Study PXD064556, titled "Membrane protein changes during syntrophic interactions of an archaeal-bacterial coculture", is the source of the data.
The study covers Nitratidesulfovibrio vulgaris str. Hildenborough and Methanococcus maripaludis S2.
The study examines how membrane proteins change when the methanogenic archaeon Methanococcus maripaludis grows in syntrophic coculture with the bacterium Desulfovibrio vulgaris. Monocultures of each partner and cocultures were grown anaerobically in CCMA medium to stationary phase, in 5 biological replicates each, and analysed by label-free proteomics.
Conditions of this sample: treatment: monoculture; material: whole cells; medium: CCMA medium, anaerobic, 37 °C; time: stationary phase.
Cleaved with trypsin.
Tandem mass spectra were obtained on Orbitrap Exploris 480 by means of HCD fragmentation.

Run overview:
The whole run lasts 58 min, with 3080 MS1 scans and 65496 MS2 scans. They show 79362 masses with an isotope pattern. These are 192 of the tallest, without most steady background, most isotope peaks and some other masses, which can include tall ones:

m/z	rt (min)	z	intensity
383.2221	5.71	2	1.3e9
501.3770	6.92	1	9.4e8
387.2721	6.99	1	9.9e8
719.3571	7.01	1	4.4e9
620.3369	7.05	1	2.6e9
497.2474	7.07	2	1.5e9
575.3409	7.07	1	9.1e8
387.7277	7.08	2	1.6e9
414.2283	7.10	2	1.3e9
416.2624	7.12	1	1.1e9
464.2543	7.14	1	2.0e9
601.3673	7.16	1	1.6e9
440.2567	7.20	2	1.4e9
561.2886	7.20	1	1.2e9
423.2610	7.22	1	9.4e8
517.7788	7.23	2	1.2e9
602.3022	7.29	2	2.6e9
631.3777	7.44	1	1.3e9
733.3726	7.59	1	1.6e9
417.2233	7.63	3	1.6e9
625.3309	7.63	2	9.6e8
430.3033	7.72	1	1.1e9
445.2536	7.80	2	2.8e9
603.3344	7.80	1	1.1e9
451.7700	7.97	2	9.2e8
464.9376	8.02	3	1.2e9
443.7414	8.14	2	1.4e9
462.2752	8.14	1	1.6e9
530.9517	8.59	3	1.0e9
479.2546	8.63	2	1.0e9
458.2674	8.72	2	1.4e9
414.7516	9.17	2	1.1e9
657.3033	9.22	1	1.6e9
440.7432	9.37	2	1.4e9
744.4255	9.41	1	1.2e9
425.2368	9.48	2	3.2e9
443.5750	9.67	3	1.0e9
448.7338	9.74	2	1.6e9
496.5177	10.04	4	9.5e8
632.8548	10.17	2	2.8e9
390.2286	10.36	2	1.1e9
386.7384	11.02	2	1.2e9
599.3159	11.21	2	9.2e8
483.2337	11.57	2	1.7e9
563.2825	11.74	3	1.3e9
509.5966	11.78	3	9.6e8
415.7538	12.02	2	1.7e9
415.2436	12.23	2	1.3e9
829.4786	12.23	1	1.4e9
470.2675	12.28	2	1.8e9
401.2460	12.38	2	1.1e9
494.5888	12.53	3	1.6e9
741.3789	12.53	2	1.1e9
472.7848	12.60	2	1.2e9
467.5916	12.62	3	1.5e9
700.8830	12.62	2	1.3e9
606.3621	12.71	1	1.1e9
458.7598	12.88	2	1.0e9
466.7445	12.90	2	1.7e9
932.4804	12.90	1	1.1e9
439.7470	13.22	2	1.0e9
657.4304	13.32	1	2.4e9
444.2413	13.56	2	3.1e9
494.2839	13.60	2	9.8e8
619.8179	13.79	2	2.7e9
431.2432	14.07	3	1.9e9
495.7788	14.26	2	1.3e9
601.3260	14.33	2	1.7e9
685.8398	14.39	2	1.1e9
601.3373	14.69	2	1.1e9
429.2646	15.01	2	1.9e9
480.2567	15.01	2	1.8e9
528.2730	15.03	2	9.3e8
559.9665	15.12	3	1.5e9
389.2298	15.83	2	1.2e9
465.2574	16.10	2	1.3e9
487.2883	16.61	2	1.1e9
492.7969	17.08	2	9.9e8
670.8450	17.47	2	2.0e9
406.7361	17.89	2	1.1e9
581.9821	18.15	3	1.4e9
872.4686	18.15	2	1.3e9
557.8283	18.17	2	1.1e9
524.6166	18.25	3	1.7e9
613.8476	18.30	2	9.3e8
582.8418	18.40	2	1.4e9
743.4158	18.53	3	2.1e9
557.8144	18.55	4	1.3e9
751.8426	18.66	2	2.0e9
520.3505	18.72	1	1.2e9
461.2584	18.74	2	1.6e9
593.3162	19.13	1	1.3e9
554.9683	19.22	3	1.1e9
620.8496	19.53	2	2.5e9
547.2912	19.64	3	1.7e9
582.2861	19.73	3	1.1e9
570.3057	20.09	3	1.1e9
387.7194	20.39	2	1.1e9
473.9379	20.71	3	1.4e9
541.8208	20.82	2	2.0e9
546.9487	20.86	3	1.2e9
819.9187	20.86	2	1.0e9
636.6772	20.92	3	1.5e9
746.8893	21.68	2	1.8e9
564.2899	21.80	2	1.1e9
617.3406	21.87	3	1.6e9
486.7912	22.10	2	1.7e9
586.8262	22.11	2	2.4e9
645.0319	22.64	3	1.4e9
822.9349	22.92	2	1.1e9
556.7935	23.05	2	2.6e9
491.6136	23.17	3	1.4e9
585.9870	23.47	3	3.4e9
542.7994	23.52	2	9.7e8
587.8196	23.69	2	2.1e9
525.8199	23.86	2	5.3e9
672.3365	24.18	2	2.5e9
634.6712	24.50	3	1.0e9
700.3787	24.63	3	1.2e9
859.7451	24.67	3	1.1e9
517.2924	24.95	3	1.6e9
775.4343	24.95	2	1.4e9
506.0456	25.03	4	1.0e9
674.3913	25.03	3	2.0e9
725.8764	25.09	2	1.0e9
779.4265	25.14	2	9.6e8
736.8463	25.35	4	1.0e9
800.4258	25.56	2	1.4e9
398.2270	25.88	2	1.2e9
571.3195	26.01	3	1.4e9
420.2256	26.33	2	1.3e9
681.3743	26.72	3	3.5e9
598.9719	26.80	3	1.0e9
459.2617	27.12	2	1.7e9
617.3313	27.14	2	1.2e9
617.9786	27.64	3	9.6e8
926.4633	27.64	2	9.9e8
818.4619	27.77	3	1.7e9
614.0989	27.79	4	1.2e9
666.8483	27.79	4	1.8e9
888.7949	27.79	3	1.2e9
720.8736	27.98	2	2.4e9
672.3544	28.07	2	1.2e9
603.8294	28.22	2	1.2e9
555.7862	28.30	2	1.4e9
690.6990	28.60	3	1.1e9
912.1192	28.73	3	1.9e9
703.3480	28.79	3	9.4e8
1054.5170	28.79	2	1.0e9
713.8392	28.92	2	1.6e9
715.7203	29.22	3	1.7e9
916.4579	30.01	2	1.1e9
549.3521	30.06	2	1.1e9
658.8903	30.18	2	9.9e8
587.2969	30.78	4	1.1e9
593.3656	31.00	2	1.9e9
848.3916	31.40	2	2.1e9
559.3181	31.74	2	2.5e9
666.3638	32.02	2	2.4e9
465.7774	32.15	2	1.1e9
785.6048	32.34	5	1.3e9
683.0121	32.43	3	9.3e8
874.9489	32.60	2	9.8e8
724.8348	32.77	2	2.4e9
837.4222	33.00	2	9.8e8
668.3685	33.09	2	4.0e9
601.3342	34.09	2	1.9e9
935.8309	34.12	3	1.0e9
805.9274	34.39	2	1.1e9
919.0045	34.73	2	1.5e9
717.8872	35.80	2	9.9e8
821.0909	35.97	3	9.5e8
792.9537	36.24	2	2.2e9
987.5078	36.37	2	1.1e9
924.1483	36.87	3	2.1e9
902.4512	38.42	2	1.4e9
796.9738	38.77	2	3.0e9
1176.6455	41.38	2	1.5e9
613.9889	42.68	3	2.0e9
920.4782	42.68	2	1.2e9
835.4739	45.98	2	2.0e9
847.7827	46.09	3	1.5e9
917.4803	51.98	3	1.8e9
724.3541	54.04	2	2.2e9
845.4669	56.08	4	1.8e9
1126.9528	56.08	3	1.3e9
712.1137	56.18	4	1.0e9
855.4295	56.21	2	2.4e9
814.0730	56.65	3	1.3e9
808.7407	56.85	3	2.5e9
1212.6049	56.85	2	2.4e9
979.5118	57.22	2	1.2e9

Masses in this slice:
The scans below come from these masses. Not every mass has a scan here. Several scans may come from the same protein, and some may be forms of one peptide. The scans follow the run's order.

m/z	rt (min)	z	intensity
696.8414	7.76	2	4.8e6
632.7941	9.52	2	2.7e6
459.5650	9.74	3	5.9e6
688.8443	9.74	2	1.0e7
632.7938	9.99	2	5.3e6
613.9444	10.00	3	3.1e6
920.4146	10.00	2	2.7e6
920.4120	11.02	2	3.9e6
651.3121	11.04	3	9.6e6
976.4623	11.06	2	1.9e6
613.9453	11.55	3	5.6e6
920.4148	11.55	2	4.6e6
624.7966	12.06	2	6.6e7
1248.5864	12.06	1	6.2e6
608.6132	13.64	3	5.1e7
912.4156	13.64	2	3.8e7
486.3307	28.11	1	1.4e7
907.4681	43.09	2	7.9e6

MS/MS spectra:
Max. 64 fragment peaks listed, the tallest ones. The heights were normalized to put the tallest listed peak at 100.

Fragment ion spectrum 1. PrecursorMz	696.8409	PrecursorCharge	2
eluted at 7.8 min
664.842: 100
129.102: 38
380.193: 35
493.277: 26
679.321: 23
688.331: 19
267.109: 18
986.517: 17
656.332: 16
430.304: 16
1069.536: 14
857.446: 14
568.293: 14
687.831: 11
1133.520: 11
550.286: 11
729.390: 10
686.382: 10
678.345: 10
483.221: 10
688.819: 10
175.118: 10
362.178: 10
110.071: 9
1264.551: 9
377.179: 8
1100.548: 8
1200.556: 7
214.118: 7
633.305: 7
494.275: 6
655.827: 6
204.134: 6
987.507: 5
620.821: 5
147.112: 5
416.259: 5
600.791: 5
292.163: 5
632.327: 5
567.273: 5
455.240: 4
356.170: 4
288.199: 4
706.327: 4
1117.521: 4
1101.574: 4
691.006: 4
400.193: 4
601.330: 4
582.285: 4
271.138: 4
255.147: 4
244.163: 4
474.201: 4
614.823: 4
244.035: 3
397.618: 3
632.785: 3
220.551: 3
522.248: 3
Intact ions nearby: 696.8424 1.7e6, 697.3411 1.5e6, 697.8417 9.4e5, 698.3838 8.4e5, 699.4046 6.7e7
Top hit: KMM[Oxidation]EQQNAQIR
Confidence in the match: 0.85
Close rivals: KM[Oxidation]MEQQNAQIR (confidence 0.15)
Source protein: Iron-sulfur cluster carrier protein (MMP0704, Q6LZC5)
Identified fragments, assuming the first: y_1 at 175.12; y_2 at 288.20; y_3 at 416.26; y_9^2 at 567.27; y_5 at 601.33; y_10^2 at 632.79; precursor-18^2 at 687.83; precursor-17^2 at 688.33; y_6 at 729.39; y_7 at 857.45; y_9 at 1133.52; b_10-18 at 1200.56; y_10 at 1264.55

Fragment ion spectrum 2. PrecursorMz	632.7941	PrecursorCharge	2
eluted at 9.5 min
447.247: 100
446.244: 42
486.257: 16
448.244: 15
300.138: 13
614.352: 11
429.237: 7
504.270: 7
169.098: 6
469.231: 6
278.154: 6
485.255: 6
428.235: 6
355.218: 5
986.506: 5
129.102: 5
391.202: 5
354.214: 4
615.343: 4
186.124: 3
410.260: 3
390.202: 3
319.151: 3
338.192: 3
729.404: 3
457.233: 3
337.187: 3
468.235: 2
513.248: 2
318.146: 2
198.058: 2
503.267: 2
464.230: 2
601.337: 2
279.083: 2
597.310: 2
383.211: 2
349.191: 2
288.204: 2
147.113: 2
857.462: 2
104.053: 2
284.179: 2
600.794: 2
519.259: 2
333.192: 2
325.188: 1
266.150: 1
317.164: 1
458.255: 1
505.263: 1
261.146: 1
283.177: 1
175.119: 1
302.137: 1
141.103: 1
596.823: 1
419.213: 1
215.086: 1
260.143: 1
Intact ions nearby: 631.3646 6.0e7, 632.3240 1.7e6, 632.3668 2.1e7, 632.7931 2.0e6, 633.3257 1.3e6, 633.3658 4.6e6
Compared with scan 1, this peptide measures about 128.09 Da lighter. The peaks in common include scan 1's y_1, y_2, y_5, y_6 and y_7.
Top hit: M[Oxidation]MEQQNAQIR
Confidence in the match: 0.65
Close rivals: MM[Oxidation]EQQNAQIR (confidence 0.20)
Source protein: Iron-sulfur cluster carrier protein (MMP0704, Q6LZC5)
Identified fragments, assuming the first: imm M at 104.05; y_1 at 175.12; b_2-64 at 215.09; b_2 at 279.08; y_2 at 288.20; y_7^2 at 429.24; precursor-64^2 at 600.79; y_5 at 601.34; y_6 at 729.40; y_7 at 857.46; y_8 at 986.51

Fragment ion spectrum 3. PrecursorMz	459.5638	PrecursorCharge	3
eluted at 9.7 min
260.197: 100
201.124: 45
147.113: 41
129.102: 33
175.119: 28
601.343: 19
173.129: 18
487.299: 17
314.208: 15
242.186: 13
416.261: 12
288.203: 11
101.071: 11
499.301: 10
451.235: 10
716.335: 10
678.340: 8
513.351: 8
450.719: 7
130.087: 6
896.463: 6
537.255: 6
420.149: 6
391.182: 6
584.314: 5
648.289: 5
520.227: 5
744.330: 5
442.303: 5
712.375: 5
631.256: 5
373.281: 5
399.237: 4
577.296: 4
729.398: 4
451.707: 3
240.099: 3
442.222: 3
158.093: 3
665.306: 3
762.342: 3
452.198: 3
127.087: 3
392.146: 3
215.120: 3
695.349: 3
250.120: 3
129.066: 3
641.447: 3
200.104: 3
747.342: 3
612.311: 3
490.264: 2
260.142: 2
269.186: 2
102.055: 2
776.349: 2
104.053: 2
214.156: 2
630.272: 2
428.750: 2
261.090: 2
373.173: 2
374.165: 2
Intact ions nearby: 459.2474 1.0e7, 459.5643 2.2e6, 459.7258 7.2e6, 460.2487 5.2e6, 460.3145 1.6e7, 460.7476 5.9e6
Against scan 1, this peptide measures about 16.00 Da lighter. Recurring here: that scan's y_1, y_2, y_3, y_5 and y_6.
Top hit: KMMEQQNAQIR
Confidence in the match: 0.99
Source protein: Iron-sulfur cluster carrier protein (MMP0704, Q6LZC5)
Identified fragments: imm Q at 101.07; imm E at 102.06; imm M at 104.05; y_1-17 at 158.09; y_1 at 175.12; b_2 at 260.14; y_2 at 288.20; b_3-18 at 373.17; b_3 at 391.18; y_3-17 at 399.24; y_3 at 416.26; y_4 at 487.30; b_4 at 520.23; y_5-17 at 584.31; y_5 at 601.34; b_5-18 at 630.27; b_5-17 at 631.26; b_5 at 648.29; y_6-17 at 712.38; y_6 at 729.40; b_6 at 776.35

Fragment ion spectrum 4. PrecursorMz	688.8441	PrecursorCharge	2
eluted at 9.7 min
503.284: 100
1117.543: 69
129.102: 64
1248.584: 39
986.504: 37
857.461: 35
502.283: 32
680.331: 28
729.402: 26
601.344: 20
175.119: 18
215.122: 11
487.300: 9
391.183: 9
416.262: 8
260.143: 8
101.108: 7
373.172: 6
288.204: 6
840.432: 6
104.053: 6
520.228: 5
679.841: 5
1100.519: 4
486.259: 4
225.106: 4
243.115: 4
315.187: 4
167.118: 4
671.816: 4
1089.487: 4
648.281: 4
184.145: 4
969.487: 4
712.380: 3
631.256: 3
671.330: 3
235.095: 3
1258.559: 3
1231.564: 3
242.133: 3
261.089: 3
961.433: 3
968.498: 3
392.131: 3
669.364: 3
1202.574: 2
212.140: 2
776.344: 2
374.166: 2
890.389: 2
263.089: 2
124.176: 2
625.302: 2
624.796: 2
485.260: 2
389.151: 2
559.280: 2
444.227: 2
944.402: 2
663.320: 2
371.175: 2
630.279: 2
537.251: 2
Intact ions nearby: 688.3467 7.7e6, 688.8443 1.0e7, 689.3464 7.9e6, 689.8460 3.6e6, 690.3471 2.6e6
Same neutral mass as scan 3, at another charge and at about the same time. The peaks in common include scan 3's b_5, b_6, y_1, y_2, y_3, y_4, y_5 and y_6.
Top hit: KMMEQQNAQIR
Confidence in the match: 0.99
Source protein: Iron-sulfur cluster carrier protein (MMP0704, Q6LZC5)
Identified fragments: a_1 at 101.11; imm M at 104.05; y_1 at 175.12; internal MM-28 at 235.10; b_2-18 at 242.13; b_2-17 at 243.12; b_2 at 260.14; internal ME at 261.09; internal MM at 263.09; y_2 at 288.20; b_3-18 at 373.17; internal MEQ at 389.15; b_3 at 391.18; internal MME at 392.13; y_3 at 416.26; y_4 at 487.30; b_4 at 520.23; y_9^2 at 559.28; y_5 at 601.34; y_10^2 at 624.80; y_10^2 13C at 625.30; b_5-18 at 630.28; b_5-17 at 631.26; b_5 at 648.28; precursor-18^2 at 679.84; precursor-17^2 at 680.33; y_6-17 at 712.38; y_6 at 729.40; b_6 at 776.34; y_7-17 at 840.43; y_7 at 857.46; b_7 at 890.39; b_8-17 at 944.40; b_8 at 961.43; y_8-18 at 968.50; y_8 at 986.50; b_9 at 1089.49; y_9-17 at 1100.52; y_9 at 1117.54; b_10 at 1202.57; y_10-17 at 1231.56; y_10 at 1248.58

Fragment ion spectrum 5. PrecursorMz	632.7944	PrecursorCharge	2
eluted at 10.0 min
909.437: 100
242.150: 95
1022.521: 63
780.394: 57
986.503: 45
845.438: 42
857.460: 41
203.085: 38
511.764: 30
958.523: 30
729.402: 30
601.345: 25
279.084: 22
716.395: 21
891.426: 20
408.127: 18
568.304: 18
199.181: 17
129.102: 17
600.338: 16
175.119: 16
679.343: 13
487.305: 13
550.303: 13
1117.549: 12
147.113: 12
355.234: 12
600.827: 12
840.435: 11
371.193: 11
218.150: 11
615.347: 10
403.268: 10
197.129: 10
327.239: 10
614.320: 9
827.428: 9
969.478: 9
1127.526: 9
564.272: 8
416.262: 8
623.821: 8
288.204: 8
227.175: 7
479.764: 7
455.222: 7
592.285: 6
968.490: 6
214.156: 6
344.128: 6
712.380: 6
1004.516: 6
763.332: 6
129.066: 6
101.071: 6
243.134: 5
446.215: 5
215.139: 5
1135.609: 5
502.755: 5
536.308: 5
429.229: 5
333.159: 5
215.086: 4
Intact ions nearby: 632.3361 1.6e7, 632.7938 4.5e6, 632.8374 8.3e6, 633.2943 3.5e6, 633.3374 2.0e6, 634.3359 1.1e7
Against scan 1, this peptide measures about 128.09 Da lighter. Shared peaks include scan 1's y_1, y_2, y_3, y_5, y_6 and y_7.
Top hit: M[Oxidation]MEQQNAQIR
Confidence in the match: 0.90
Close rivals: MM[Oxidation]EQQNAQIR (confidence 0.05)
Source protein: Iron-sulfur cluster carrier protein (MMP0704, Q6LZC5)
Identified fragments, assuming the first: imm Q at 101.07; y_1 at 175.12; b_2-64 at 215.09; b_2 at 279.08; y_2 at 288.20; b_3-64 at 344.13; b_3 at 408.13; y_3 at 416.26; y_7^2 at 429.23; y_4 at 487.31; y_5 at 601.35; y_6-17 at 712.38; y_6 at 729.40; y_7-17 at 840.44; y_7 at 857.46; y_8-18 at 968.49; y_8-17 at 969.48; y_8 at 986.50; y_9 at 1117.55
Probable second peptide in the scan: GAIIETEM[Oxidation]GKAK (2+), giving b_2 at 129.07; y_1 at 147.11; y_2 at 218.15; b_3 at 242.15; b_4 at 355.23; y_4 at 403.27; y_5 at 550.30; y_6 at 679.34; y_7 at 780.39; y_8 at 909.44; y_9 at 1022.52; y_10 at 1135.61

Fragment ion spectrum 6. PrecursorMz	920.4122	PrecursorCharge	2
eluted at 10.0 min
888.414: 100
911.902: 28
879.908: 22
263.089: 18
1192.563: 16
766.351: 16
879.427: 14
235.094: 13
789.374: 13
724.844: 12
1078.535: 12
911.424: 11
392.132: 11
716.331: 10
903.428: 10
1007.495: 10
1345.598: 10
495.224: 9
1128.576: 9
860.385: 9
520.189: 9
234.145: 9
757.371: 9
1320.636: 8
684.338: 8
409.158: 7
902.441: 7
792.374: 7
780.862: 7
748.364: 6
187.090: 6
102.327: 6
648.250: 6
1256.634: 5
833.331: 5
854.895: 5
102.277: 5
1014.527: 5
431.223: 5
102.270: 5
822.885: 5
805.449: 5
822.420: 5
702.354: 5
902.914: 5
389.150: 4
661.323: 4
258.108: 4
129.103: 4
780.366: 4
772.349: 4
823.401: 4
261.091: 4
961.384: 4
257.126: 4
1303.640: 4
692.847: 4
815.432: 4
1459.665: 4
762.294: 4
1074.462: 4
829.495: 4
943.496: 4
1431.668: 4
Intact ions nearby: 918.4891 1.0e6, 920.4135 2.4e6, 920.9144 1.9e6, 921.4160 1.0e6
Top hit: MMEQQNAQIRDNM[Oxidation]SK
Confidence in the match: 0.99
Source protein: Iron-sulfur cluster carrier protein (MMP0704, Q6LZC5)
Identified fragments: y_1-18 at 129.10; y_2 at 234.15; a_2 at 235.09; internal QQ at 257.13; internal EQ at 258.11; internal ME at 261.09; b_2 at 263.09; internal MEQ at 389.15; b_3 at 392.13; y_7-18^2 at 431.22; y_4 at 495.22; b_4 at 520.19; b_5 at 648.25; y_12-64^2 at 692.85; y_6-64 at 702.35; y_12-17^2 at 716.33; y_12^2 at 724.84; y_13-64^2 at 757.37; b_6 at 762.29; y_6 at 766.35; y_13-18^2 at 780.37; y_13-17^2 at 780.86; y_13^2 at 789.37; b_7 at 833.33; y_14^2 at 854.90; y_7 at 879.43; precursor-64^2 at 888.41; precursor-17^2 at 911.90; y_8-64 at 943.50; b_8 at 961.38; y_8 at 1007.50; b_9 at 1074.46; y_9 at 1078.54; y_10-64 at 1128.58; y_10 at 1192.56; y_11-64 at 1256.63; y_11 at 1320.64; b_11 at 1345.60; y_12-17 at 1431.67; b_12 at 1459.67

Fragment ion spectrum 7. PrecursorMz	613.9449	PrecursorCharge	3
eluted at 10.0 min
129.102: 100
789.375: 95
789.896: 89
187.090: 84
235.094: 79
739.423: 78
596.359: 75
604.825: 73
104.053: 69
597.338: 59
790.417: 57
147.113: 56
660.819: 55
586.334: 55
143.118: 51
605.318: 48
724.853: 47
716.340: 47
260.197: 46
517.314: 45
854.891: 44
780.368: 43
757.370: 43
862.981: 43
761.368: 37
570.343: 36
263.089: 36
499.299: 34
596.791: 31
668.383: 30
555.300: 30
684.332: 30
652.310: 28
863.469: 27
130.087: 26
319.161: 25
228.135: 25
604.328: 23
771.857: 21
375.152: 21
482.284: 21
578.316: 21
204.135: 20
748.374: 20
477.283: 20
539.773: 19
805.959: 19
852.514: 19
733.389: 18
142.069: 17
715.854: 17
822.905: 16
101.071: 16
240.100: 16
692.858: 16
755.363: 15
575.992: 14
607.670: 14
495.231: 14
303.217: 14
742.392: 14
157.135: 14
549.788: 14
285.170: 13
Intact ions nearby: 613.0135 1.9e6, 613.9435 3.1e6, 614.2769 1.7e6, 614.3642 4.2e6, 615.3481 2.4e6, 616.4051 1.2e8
Same neutral mass as scan 6, in a different charge state and at about the same time. Recurring here: scan 6's b_2, y_4, y_12^2, y_13^2 and y_14^2.
Top hit: MMEQQNAQIRDNM[Oxidation]SK
Confidence in the match: 0.99
Source protein: Iron-sulfur cluster carrier protein (MMP0704, Q6LZC5)
Identified fragments: imm Q at 101.07; imm M at 104.05; y_1-18 at 129.10; y_1-17 at 130.09; y_1 at 147.11; a_2 at 235.09; b_2 at 263.09; y_4 at 495.23; y_9^2 at 539.77; y_10^2 at 596.79; y_11-17^2 at 652.31; y_11^2 at 660.82; y_12-64^2 at 692.86; y_12-18^2 at 715.85; y_12-17^2 at 716.34; y_12^2 at 724.85; y_13-64^2 at 757.37; y_13-18^2 at 780.37; y_13^2 at 789.38; y_14^2 at 854.89

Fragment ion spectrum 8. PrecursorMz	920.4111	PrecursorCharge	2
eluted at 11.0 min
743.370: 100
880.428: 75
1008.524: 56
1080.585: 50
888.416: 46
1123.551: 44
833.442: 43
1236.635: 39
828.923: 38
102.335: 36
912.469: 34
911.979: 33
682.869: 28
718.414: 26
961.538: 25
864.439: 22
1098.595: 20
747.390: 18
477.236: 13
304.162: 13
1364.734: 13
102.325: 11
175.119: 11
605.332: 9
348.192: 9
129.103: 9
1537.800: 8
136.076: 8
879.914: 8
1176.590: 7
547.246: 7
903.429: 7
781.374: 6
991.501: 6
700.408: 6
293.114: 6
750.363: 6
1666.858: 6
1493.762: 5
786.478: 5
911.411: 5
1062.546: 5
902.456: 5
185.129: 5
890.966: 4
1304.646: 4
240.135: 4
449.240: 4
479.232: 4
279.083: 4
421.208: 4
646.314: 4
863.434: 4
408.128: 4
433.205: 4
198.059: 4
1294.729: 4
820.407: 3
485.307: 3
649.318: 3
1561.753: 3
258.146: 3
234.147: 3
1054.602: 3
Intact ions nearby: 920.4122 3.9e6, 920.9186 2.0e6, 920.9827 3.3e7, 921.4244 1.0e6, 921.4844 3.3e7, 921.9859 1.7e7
Relative to scan 5, the neutral mass is about 575.23 Da heavier. The peaks in common include scan 5's b_2 and b_3. Moved by the same mass: that scan's y_1 to 750.36 (y_6 here), y_2 to 863.43 (y_7 here), y_3 to 991.50 (y_8 here), y_4 to 1062.55 (y_9 here), y_5 to 1176.59 (y_10 here).
Top hit: M[Oxidation]MEQQNAQIRDNMSK
Confidence in the match: 0.55
Close rivals: MM[Oxidation]EQQNAQIRDNMSK (confidence 0.35)
Source protein: Iron-sulfur cluster carrier protein (MMP0704, Q6LZC5)
Identified fragments, assuming the first: y_1-18 at 129.10; y_2 at 234.15; b_2 at 279.08; b_3 at 408.13; y_4 at 479.23; y_6 at 750.36; y_13^2 at 781.37; y_7 at 863.43; precursor-64^2 at 888.42; precursor-18^2 at 911.41; y_8 at 991.50; y_9 at 1062.55; y_10 at 1176.59; y_11 at 1304.65; y_13 at 1561.75
Probable second peptide in the scan: IAYEKLDKHPVNEER (2+), giving y_1 at 175.12; b_2 at 185.13; y_2 at 304.16; b_3 at 348.19; y_3 at 433.21; b_4 at 477.24; b_5 at 605.33; b_6 at 718.41; y_6 at 743.37; b_7 at 833.44; y_7 at 880.43; b_8 at 961.54; y_8 at 1008.52; b_9 at 1098.60; y_9 at 1123.55; y_10 at 1236.64; b_11 at 1294.73; y_11 at 1364.73; b_14 at 1666.86

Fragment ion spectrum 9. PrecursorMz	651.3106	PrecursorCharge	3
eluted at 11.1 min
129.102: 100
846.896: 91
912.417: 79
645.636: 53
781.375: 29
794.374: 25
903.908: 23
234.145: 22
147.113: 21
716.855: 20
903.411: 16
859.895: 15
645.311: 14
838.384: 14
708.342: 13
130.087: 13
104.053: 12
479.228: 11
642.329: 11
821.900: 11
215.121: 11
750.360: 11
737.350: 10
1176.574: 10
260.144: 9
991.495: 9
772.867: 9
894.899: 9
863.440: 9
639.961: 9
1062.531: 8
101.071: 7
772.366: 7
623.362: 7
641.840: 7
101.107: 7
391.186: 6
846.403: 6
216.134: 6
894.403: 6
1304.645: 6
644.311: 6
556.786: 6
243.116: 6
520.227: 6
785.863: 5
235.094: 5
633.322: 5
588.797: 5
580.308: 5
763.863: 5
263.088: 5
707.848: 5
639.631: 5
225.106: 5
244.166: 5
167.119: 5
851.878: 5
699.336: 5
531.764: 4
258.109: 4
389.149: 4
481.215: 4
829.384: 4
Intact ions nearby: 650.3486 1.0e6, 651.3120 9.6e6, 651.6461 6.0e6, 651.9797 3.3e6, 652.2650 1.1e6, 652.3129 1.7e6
Relative to scan 4, this peptide measures about 575.24 Da heavier. The peaks in common include scan 4's b_2, b_3 and b_4. Shifted by that mass: that scan's y_1 to 750.36 (y_6 here), y_2 to 863.44 (y_7 here), y_3 to 991.50 (y_8 here), y_4 to 1062.53 (y_9 here), y_5 to 1176.57 (y_10 here).
Top hit: KMMEQQNAQIRDNMSK
Confidence in the match: 0.99
Source protein: Iron-sulfur cluster carrier protein (MMP0704, Q6LZC5)
Identified fragments: imm Q at 101.07; a_1 at 101.11; imm M at 104.05; y_1-18 at 129.10; y_1-17 at 130.09; y_1 at 147.11; y_2-18 at 216.13; y_2 at 234.15; internal MM-28 at 235.09; b_2-17 at 243.12; internal EQ at 258.11; b_2 at 260.14; internal MM at 263.09; internal MEQ at 389.15; b_3 at 391.19; y_4 at 479.23; b_8^2 at 481.22; b_4 at 520.23; y_9^2 at 531.76; y_10^2 at 588.80; y_11-17^2 at 644.31; precursor-18^3 at 645.31; precursor-17^3 at 645.64; y_12-18^2 at 707.85; y_12-17^2 at 708.34; y_12^2 at 716.86; b_12^2 at 737.35; y_6 at 750.36; y_13-18^2 at 772.37; y_13-17^2 at 772.87; y_13^2 at 781.38; b_13-17^2 at 785.86; b_13^2 at 794.37; y_14-17^2 at 838.38; y_14^2 at 846.90; b_14^2 at 859.90; y_7 at 863.44; b_15-18^2 at 894.40; b_15-17^2 at 894.90; b_15^2 at 903.41; y_15-17^2 at 903.91; y_15^2 at 912.42; y_8 at 991.50; y_9 at 1062.53; y_10 at 1176.57; y_11 at 1304.65

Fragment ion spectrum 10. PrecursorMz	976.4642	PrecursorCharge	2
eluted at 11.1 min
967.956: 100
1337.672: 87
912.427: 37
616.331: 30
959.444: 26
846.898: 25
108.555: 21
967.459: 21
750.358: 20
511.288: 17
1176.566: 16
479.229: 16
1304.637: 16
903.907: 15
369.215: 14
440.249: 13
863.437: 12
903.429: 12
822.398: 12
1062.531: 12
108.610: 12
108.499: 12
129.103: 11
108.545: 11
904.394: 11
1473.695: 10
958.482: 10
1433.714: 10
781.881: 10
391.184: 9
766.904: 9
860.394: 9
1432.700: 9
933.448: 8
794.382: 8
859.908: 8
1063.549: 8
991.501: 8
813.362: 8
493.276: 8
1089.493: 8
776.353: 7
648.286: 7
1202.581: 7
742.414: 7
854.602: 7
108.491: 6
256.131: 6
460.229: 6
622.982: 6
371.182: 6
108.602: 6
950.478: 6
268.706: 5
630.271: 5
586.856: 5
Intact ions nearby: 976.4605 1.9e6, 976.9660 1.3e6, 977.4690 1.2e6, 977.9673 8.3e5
Same neutral mass as scan 9, in a different charge state and at about the same time. The peaks in common include that scan's y_6, y_7, y_8, y_9, y_10, y_11, y_14^2 and y_15^2.
Top hit: KMMEQQNAQIRDNMSK
Confidence in the match: 0.99
Source protein: Iron-sulfur cluster carrier protein (MMP0704, Q6LZC5)
Identified fragments: y_1-18 at 129.10; b_3 at 391.18; y_4 at 479.23; b_5-18 at 630.27; b_5 at 648.29; y_6 at 750.36; b_6 at 776.35; b_13^2 at 794.38; y_14^2 at 846.90; b_14^2 at 859.91; y_7 at 863.44; y_15-17^2 at 903.91; y_15^2 at 912.43; precursor-18^2 at 967.46; precursor-17^2 at 967.96; y_8 at 991.50; y_9 at 1062.53; b_9 at 1089.49; y_10 at 1176.57; b_10 at 1202.58; y_11 at 1304.64; y_12 at 1432.70; y_12 13C at 1433.71; b_12 at 1473.70

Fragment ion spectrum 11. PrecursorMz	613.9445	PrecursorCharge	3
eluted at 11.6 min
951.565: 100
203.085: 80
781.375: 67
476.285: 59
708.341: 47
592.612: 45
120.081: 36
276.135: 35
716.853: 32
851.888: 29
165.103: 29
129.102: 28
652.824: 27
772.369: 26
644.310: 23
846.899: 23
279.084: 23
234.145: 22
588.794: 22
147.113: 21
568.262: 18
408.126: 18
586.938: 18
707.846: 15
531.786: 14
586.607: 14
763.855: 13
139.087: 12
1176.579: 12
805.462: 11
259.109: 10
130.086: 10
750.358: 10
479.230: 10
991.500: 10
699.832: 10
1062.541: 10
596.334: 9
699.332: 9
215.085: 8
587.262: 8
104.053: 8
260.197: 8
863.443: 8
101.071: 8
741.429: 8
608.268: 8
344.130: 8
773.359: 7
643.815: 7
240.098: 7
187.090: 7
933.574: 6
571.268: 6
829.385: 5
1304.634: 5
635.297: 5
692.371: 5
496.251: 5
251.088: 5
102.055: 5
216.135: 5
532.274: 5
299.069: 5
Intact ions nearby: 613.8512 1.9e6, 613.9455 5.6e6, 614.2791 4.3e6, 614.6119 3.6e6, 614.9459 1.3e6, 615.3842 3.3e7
Against scan 5, this peptide measures about 575.24 Da heavier. Shared peaks include that scan's b_2 and b_3. Shifted by that mass: scan 5's y_1 to 750.36 (y_6 here), y_2 to 863.44 (y_7 here), y_3 to 991.50 (y_8 here), y_4 to 1062.54 (y_9 here), y_5 to 1176.58 (y_10 here).
Top hit: M[Oxidation]MEQQNAQIRDNMSK
Confidence in the match: 0.90
Close rivals: MM[Oxidation]EQQNAQIRDNMSK (confidence 0.10)
Source protein: Iron-sulfur cluster carrier protein (MMP0704, Q6LZC5)
Identified fragments, assuming the first: imm Q at 101.07; imm E at 102.06; imm M at 104.05; y_1-18 at 129.10; y_1-17 at 130.09; y_1 at 147.11; b_2-64 at 215.09; y_2-18 at 216.14; y_2 at 234.15; a_2 at 251.09; b_2 at 279.08; b_3-64 at 344.13; b_3 at 408.13; y_4 at 479.23; y_8^2 at 496.25; y_10^2 at 588.79; precursor-64^3 at 592.61; precursor-17^3 at 608.27; y_11-18^2 at 643.82; y_11-17^2 at 644.31; y_11^2 at 652.82; y_12-18^2 at 707.85; y_12-17^2 at 708.34; y_12^2 at 716.85; y_6 at 750.36; y_13-18^2 at 772.37; y_13^2 at 781.38; y_14^2 at 846.90; y_7 at 863.44; y_8 at 991.50; y_9 at 1062.54; y_10 at 1176.58; y_11 at 1304.63

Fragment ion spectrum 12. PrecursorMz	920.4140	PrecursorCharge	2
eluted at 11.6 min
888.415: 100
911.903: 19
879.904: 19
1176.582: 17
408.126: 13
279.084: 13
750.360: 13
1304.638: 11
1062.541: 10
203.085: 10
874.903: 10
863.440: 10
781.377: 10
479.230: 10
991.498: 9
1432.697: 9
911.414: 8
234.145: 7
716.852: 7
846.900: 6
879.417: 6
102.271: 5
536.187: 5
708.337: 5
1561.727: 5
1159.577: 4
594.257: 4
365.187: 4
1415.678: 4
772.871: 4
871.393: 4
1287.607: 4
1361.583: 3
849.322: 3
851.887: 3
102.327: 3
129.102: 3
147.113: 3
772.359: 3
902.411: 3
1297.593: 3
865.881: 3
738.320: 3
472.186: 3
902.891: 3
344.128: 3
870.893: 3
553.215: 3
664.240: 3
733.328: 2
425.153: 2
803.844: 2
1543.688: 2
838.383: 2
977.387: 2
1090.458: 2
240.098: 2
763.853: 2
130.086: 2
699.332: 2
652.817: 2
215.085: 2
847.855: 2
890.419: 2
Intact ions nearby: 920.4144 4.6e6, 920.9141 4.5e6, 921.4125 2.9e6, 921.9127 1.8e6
The same neutral mass as scan 11, at another charge and at about the same time. Shared peaks include that scan's y_8, y_9, y_10, y_11, y_11^2, y_12^2, y_13^2 and y_14^2.
Top hit: M[Oxidation]MEQQNAQIRDNMSK
Confidence in the match: 0.90
Close rivals: MM[Oxidation]EQQNAQIRDNMSK (confidence 0.10)
Source protein: Iron-sulfur cluster carrier protein (MMP0704, Q6LZC5)
Identified fragments, assuming the first: y_1-18 at 129.10; y_1-17 at 130.09; y_1 at 147.11; b_2-64 at 215.09; y_2 at 234.15; b_2 at 279.08; b_3-64 at 344.13; y_3 at 365.19; b_3 at 408.13; b_4-64 at 472.19; y_4 at 479.23; b_4 at 536.19; y_5 at 594.26; y_11^2 at 652.82; b_5 at 664.24; y_12-17^2 at 708.34; y_12^2 at 716.85; y_6-17 at 733.33; b_12^2 at 738.32; y_6 at 750.36; y_13-18^2 at 772.36; y_13-17^2 at 772.87; y_13^2 at 781.38; b_13^2 at 803.84; y_14-17^2 at 838.38; y_14^2 at 846.90; b_7 at 849.32; y_7 at 863.44; precursor-64^2 at 888.42; precursor-18^2 at 911.41; precursor-17^2 at 911.90; b_8 at 977.39; y_8 at 991.50; y_9 at 1062.54; b_9 at 1090.46; y_10 at 1176.58; y_11-17 at 1287.61; b_11-64 at 1297.59; y_11 at 1304.64; b_11 at 1361.58; y_12-17 at 1415.68; y_12 at 1432.70; y_13 at 1561.73

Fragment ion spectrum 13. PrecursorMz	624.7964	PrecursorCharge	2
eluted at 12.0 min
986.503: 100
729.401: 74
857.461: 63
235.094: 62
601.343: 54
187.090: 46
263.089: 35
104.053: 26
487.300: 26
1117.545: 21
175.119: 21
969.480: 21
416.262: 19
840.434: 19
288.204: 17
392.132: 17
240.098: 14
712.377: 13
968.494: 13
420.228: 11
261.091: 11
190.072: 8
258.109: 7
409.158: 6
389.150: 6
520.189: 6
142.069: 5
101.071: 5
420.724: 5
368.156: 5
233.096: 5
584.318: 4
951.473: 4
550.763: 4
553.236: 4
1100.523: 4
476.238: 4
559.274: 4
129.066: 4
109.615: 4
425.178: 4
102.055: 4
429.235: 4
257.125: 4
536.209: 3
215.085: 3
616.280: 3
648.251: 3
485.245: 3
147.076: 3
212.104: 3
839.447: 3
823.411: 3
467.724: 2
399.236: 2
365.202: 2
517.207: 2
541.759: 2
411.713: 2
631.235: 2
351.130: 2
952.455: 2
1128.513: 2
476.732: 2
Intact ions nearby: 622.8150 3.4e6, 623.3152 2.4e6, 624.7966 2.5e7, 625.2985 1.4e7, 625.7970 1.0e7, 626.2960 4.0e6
Compared with scan 5, this peptide measures about 16.00 Da lighter. Shared peaks include that scan's y_3, y_4, y_5, y_6, y_7, y_7^2, y_8 and y_9. Shifted by that mass: scan 5's b_2 to 263.09, b_3 to 392.13.
Top hit: MMEQQNAQIR
Confidence in the match: 0.99
Source protein: Iron-sulfur cluster carrier protein (MMP0704, Q6LZC5)
Identified fragments: imm Q at 101.07; imm E at 102.06; imm M at 104.05; y_1 at 175.12; internal ME-28 at 233.10; a_2 at 235.09; internal EQ-18 at 240.10; internal QQ at 257.13; internal EQ at 258.11; internal ME at 261.09; b_2 at 263.09; y_2 at 288.20; y_6^2 at 365.20; internal MEQ at 389.15; b_3 at 392.13; y_3-17 at 399.24; y_3 at 416.26; y_7-17^2 at 420.72; y_7^2 at 429.24; y_8-17^2 at 485.25; y_4 at 487.30; internal MEQQ at 517.21; b_4 at 520.19; y_9-17^2 at 550.76; y_9^2 at 559.27; y_5-17 at 584.32; y_5 at 601.34; precursor-17^2 at 616.28; b_5 at 648.25; y_6-17 at 712.38; y_6 at 729.40; y_7-17 at 840.43; y_7 at 857.46; y_8-18 at 968.49; y_8-17 at 969.48; y_8 at 986.50; y_9-17 at 1100.52; y_9 at 1117.55

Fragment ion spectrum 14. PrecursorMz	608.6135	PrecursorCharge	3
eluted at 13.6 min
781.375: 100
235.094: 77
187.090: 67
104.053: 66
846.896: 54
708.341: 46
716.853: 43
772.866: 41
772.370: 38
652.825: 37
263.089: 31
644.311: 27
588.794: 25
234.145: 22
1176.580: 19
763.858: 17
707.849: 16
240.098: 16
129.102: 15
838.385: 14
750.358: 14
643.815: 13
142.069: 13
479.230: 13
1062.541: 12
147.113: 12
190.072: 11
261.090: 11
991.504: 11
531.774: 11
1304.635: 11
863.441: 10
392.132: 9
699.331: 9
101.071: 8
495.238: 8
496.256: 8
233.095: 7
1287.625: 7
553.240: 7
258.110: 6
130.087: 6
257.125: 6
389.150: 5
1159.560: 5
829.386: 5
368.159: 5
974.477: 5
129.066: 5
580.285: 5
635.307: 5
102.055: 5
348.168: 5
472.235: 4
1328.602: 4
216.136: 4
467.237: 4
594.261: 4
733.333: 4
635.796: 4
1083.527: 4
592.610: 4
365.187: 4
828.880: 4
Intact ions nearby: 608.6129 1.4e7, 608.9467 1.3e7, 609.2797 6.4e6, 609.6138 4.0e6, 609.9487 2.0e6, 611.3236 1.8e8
Relative to scan 6, this peptide measures about 15.99 Da lighter. Shared peaks include scan 6's b_2, b_3 and y_2. Moved by the same mass: that scan's y_4 to 479.23, y_6 to 750.36, y_7 to 863.44, y_8 to 991.50, y_9 to 1062.54.
Top hit: MMEQQNAQIRDNMSK
Confidence in the match: 0.99
Source protein: Iron-sulfur cluster carrier protein (MMP0704, Q6LZC5)
Identified fragments: imm Q at 101.07; imm E at 102.06; imm M at 104.05; y_1-18 at 129.10; y_1-17 at 130.09; y_1 at 147.11; y_2-18 at 216.14; internal ME-28 at 233.10; y_2 at 234.15; a_2 at 235.09; internal EQ-18 at 240.10; internal QQ at 257.13; internal EQ at 258.11; internal ME at 261.09; b_2 at 263.09; y_3 at 365.19; internal MEQ at 389.15; b_3 at 392.13; y_4 at 479.23; y_8^2 at 496.26; y_9^2 at 531.77; y_10-17^2 at 580.29; y_10^2 at 588.79; y_5 at 594.26; y_11-18^2 at 643.82; y_11-17^2 at 644.31; y_11^2 at 652.83; y_12-18^2 at 707.85; y_12-17^2 at 708.34; y_12^2 at 716.85; y_6-17 at 733.33; y_6 at 750.36; y_13-18^2 at 772.37; y_13-17^2 at 772.87; y_13^2 at 781.38; y_14-17^2 at 838.39; y_14^2 at 846.90; y_7 at 863.44; y_8-17 at 974.48; y_8 at 991.50; y_9 at 1062.54; y_10-17 at 1159.56; y_10 at 1176.58; y_11-17 at 1287.63; y_11 at 1304.64

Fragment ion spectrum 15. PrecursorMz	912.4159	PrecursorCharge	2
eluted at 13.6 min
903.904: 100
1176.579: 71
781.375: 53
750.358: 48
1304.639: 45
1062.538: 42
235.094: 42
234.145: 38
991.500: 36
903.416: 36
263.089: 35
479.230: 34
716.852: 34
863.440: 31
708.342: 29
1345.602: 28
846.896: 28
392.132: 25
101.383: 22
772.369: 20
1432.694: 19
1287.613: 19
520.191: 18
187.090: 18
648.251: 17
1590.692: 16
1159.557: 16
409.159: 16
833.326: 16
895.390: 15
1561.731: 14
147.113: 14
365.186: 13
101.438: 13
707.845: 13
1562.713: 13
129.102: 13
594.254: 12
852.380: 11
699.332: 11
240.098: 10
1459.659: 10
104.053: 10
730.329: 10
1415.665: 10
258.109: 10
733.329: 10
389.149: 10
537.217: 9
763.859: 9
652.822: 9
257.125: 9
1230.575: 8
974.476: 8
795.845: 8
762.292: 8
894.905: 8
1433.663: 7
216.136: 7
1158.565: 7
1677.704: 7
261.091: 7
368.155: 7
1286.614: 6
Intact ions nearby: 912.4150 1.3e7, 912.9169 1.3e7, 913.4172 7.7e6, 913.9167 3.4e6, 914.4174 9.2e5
The same neutral mass as scan 14, in a different charge state and at about the same time. Shared peaks include that scan's y_8, y_9, y_10, y_11, y_11^2, y_12^2, y_13^2 and y_14^2.
Top hit: MMEQQNAQIRDNMSK
Confidence in the match: 0.99
Source protein: Iron-sulfur cluster carrier protein (MMP0704, Q6LZC5)
Identified fragments: imm M at 104.05; y_1-18 at 129.10; y_1 at 147.11; y_2-18 at 216.14; y_2 at 234.15; a_2 at 235.09; internal EQ-18 at 240.10; internal QQ at 257.13; internal EQ at 258.11; internal ME at 261.09; b_2 at 263.09; y_3 at 365.19; internal MEQ at 389.15; b_3 at 392.13; y_4 at 479.23; b_4 at 520.19; y_5 at 594.25; b_5 at 648.25; y_11^2 at 652.82; y_12-18^2 at 707.85; y_12-17^2 at 708.34; y_12^2 at 716.85; b_12^2 at 730.33; y_6-17 at 733.33; y_6 at 750.36; b_6 at 762.29; y_13-18^2 at 772.37; y_13^2 at 781.38; b_13^2 at 795.85; b_7 at 833.33; y_14^2 at 846.90; y_7 at 863.44; precursor-18^2 at 903.42; precursor-17^2 at 903.90; y_8-17 at 974.48; y_8 at 991.50; y_9 at 1062.54; y_10-18 at 1158.57; y_10-17 at 1159.56; y_10 at 1176.58; b_10 at 1230.58; y_11-17 at 1287.61; y_11 at 1304.64; b_11 at 1345.60; y_12-17 at 1415.67; y_12 at 1432.69; b_12 at 1459.66; y_13 at 1561.73; b_13 at 1590.69; b_14 at 1677.70

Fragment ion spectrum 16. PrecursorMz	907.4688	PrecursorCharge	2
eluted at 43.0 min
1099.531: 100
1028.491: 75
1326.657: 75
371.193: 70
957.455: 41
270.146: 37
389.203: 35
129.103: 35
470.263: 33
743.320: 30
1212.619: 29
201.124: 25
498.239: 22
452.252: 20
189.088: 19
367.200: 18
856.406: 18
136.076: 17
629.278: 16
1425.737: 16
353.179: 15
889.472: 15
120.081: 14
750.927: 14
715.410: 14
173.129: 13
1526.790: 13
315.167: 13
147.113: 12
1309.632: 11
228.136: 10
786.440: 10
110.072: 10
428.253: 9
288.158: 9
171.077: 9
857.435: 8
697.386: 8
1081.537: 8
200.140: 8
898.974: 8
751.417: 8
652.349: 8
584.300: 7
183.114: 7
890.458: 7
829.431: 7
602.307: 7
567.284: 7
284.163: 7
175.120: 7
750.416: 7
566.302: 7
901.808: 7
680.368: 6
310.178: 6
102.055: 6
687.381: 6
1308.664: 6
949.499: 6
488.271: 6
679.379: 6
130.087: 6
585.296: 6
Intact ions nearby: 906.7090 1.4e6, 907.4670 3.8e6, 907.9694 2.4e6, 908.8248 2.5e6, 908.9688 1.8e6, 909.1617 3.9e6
Top hit: STVTVNLAATLNMMGYK
Confidence in the match: 0.99
Source protein: Iron-sulfur cluster carrier protein (MMP0704, Q6LZC5)
Identified fragments: y_1-18 at 129.10; y_1-17 at 130.09; imm Y at 136.08; y_1 at 147.11; b_2-18 at 171.08; internal TV-28 at 173.13; internal TV-18 at 183.11; b_2 at 189.09; internal NL-28 at 200.14; internal TV at 201.12; internal NL at 228.14; b_3-18 at 270.15; b_3 at 288.16; y_2 at 310.18; internal TVN at 315.17; y_3 at 367.20; b_4-18 at 371.19; b_4 at 389.20; internal TVNL at 428.25; b_5-18 at 470.26; b_5 at 488.27; y_4 at 498.24; b_6-18 at 584.30; b_6-17 at 585.30; b_6 at 602.31; y_5 at 629.28; b_7-18 at 697.39; b_7 at 715.41; y_6 at 743.32; b_8 at 786.44; y_7 at 856.41; y_8 at 957.46; y_9 at 1028.49; y_10-18 at 1081.54; y_10 at 1099.53; y_11 at 1212.62; y_12-18 at 1308.66; y_12-17 at 1309.63; y_12 at 1326.66; y_13 at 1425.74; y_14 at 1526.79

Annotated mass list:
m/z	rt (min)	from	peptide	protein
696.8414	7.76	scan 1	KMM[Oxidation]EQQNAQIR (site uncertain)	MMP0704
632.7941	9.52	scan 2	M[Oxidation]MEQQNAQIR (site uncertain)	MMP0704
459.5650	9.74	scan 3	KMMEQQNAQIR	MMP0704
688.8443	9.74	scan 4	KMMEQQNAQIR	MMP0704
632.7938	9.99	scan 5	M[Oxidation]MEQQNAQIR (site uncertain)	MMP0704
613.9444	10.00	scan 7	MMEQQNAQIRDNM[Oxidation]SK	MMP0704
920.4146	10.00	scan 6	MMEQQNAQIRDNM[Oxidation]SK	MMP0704
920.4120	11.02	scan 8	M[Oxidation]MEQQNAQIRDNMSK (site uncertain)	MMP0704
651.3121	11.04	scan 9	KMMEQQNAQIRDNMSK	MMP0704
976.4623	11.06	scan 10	KMMEQQNAQIRDNMSK	MMP0704
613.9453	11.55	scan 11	M[Oxidation]MEQQNAQIRDNMSK (site uncertain)	MMP0704
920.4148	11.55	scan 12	M[Oxidation]MEQQNAQIRDNMSK (site uncertain)	MMP0704
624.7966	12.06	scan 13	MMEQQNAQIR	MMP0704
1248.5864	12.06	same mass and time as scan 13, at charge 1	MMEQQNAQIR	MMP0704
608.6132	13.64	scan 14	MMEQQNAQIRDNMSK	MMP0704
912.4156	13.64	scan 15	MMEQQNAQIRDNMSK	MMP0704
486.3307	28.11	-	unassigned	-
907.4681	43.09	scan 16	STVTVNLAATLNMMGYK	MMP0704

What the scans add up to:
- Scans 1, 2, 3, 4, 5, 6, 7, 8, 9, 10, 11, 12, 13, 14, 15 and 16: 5 peptides of Iron-sulfur cluster carrier protein (MMP0704, Q6LZC5). These scans cover residues 23-38 and 55-71 of its 289 residues.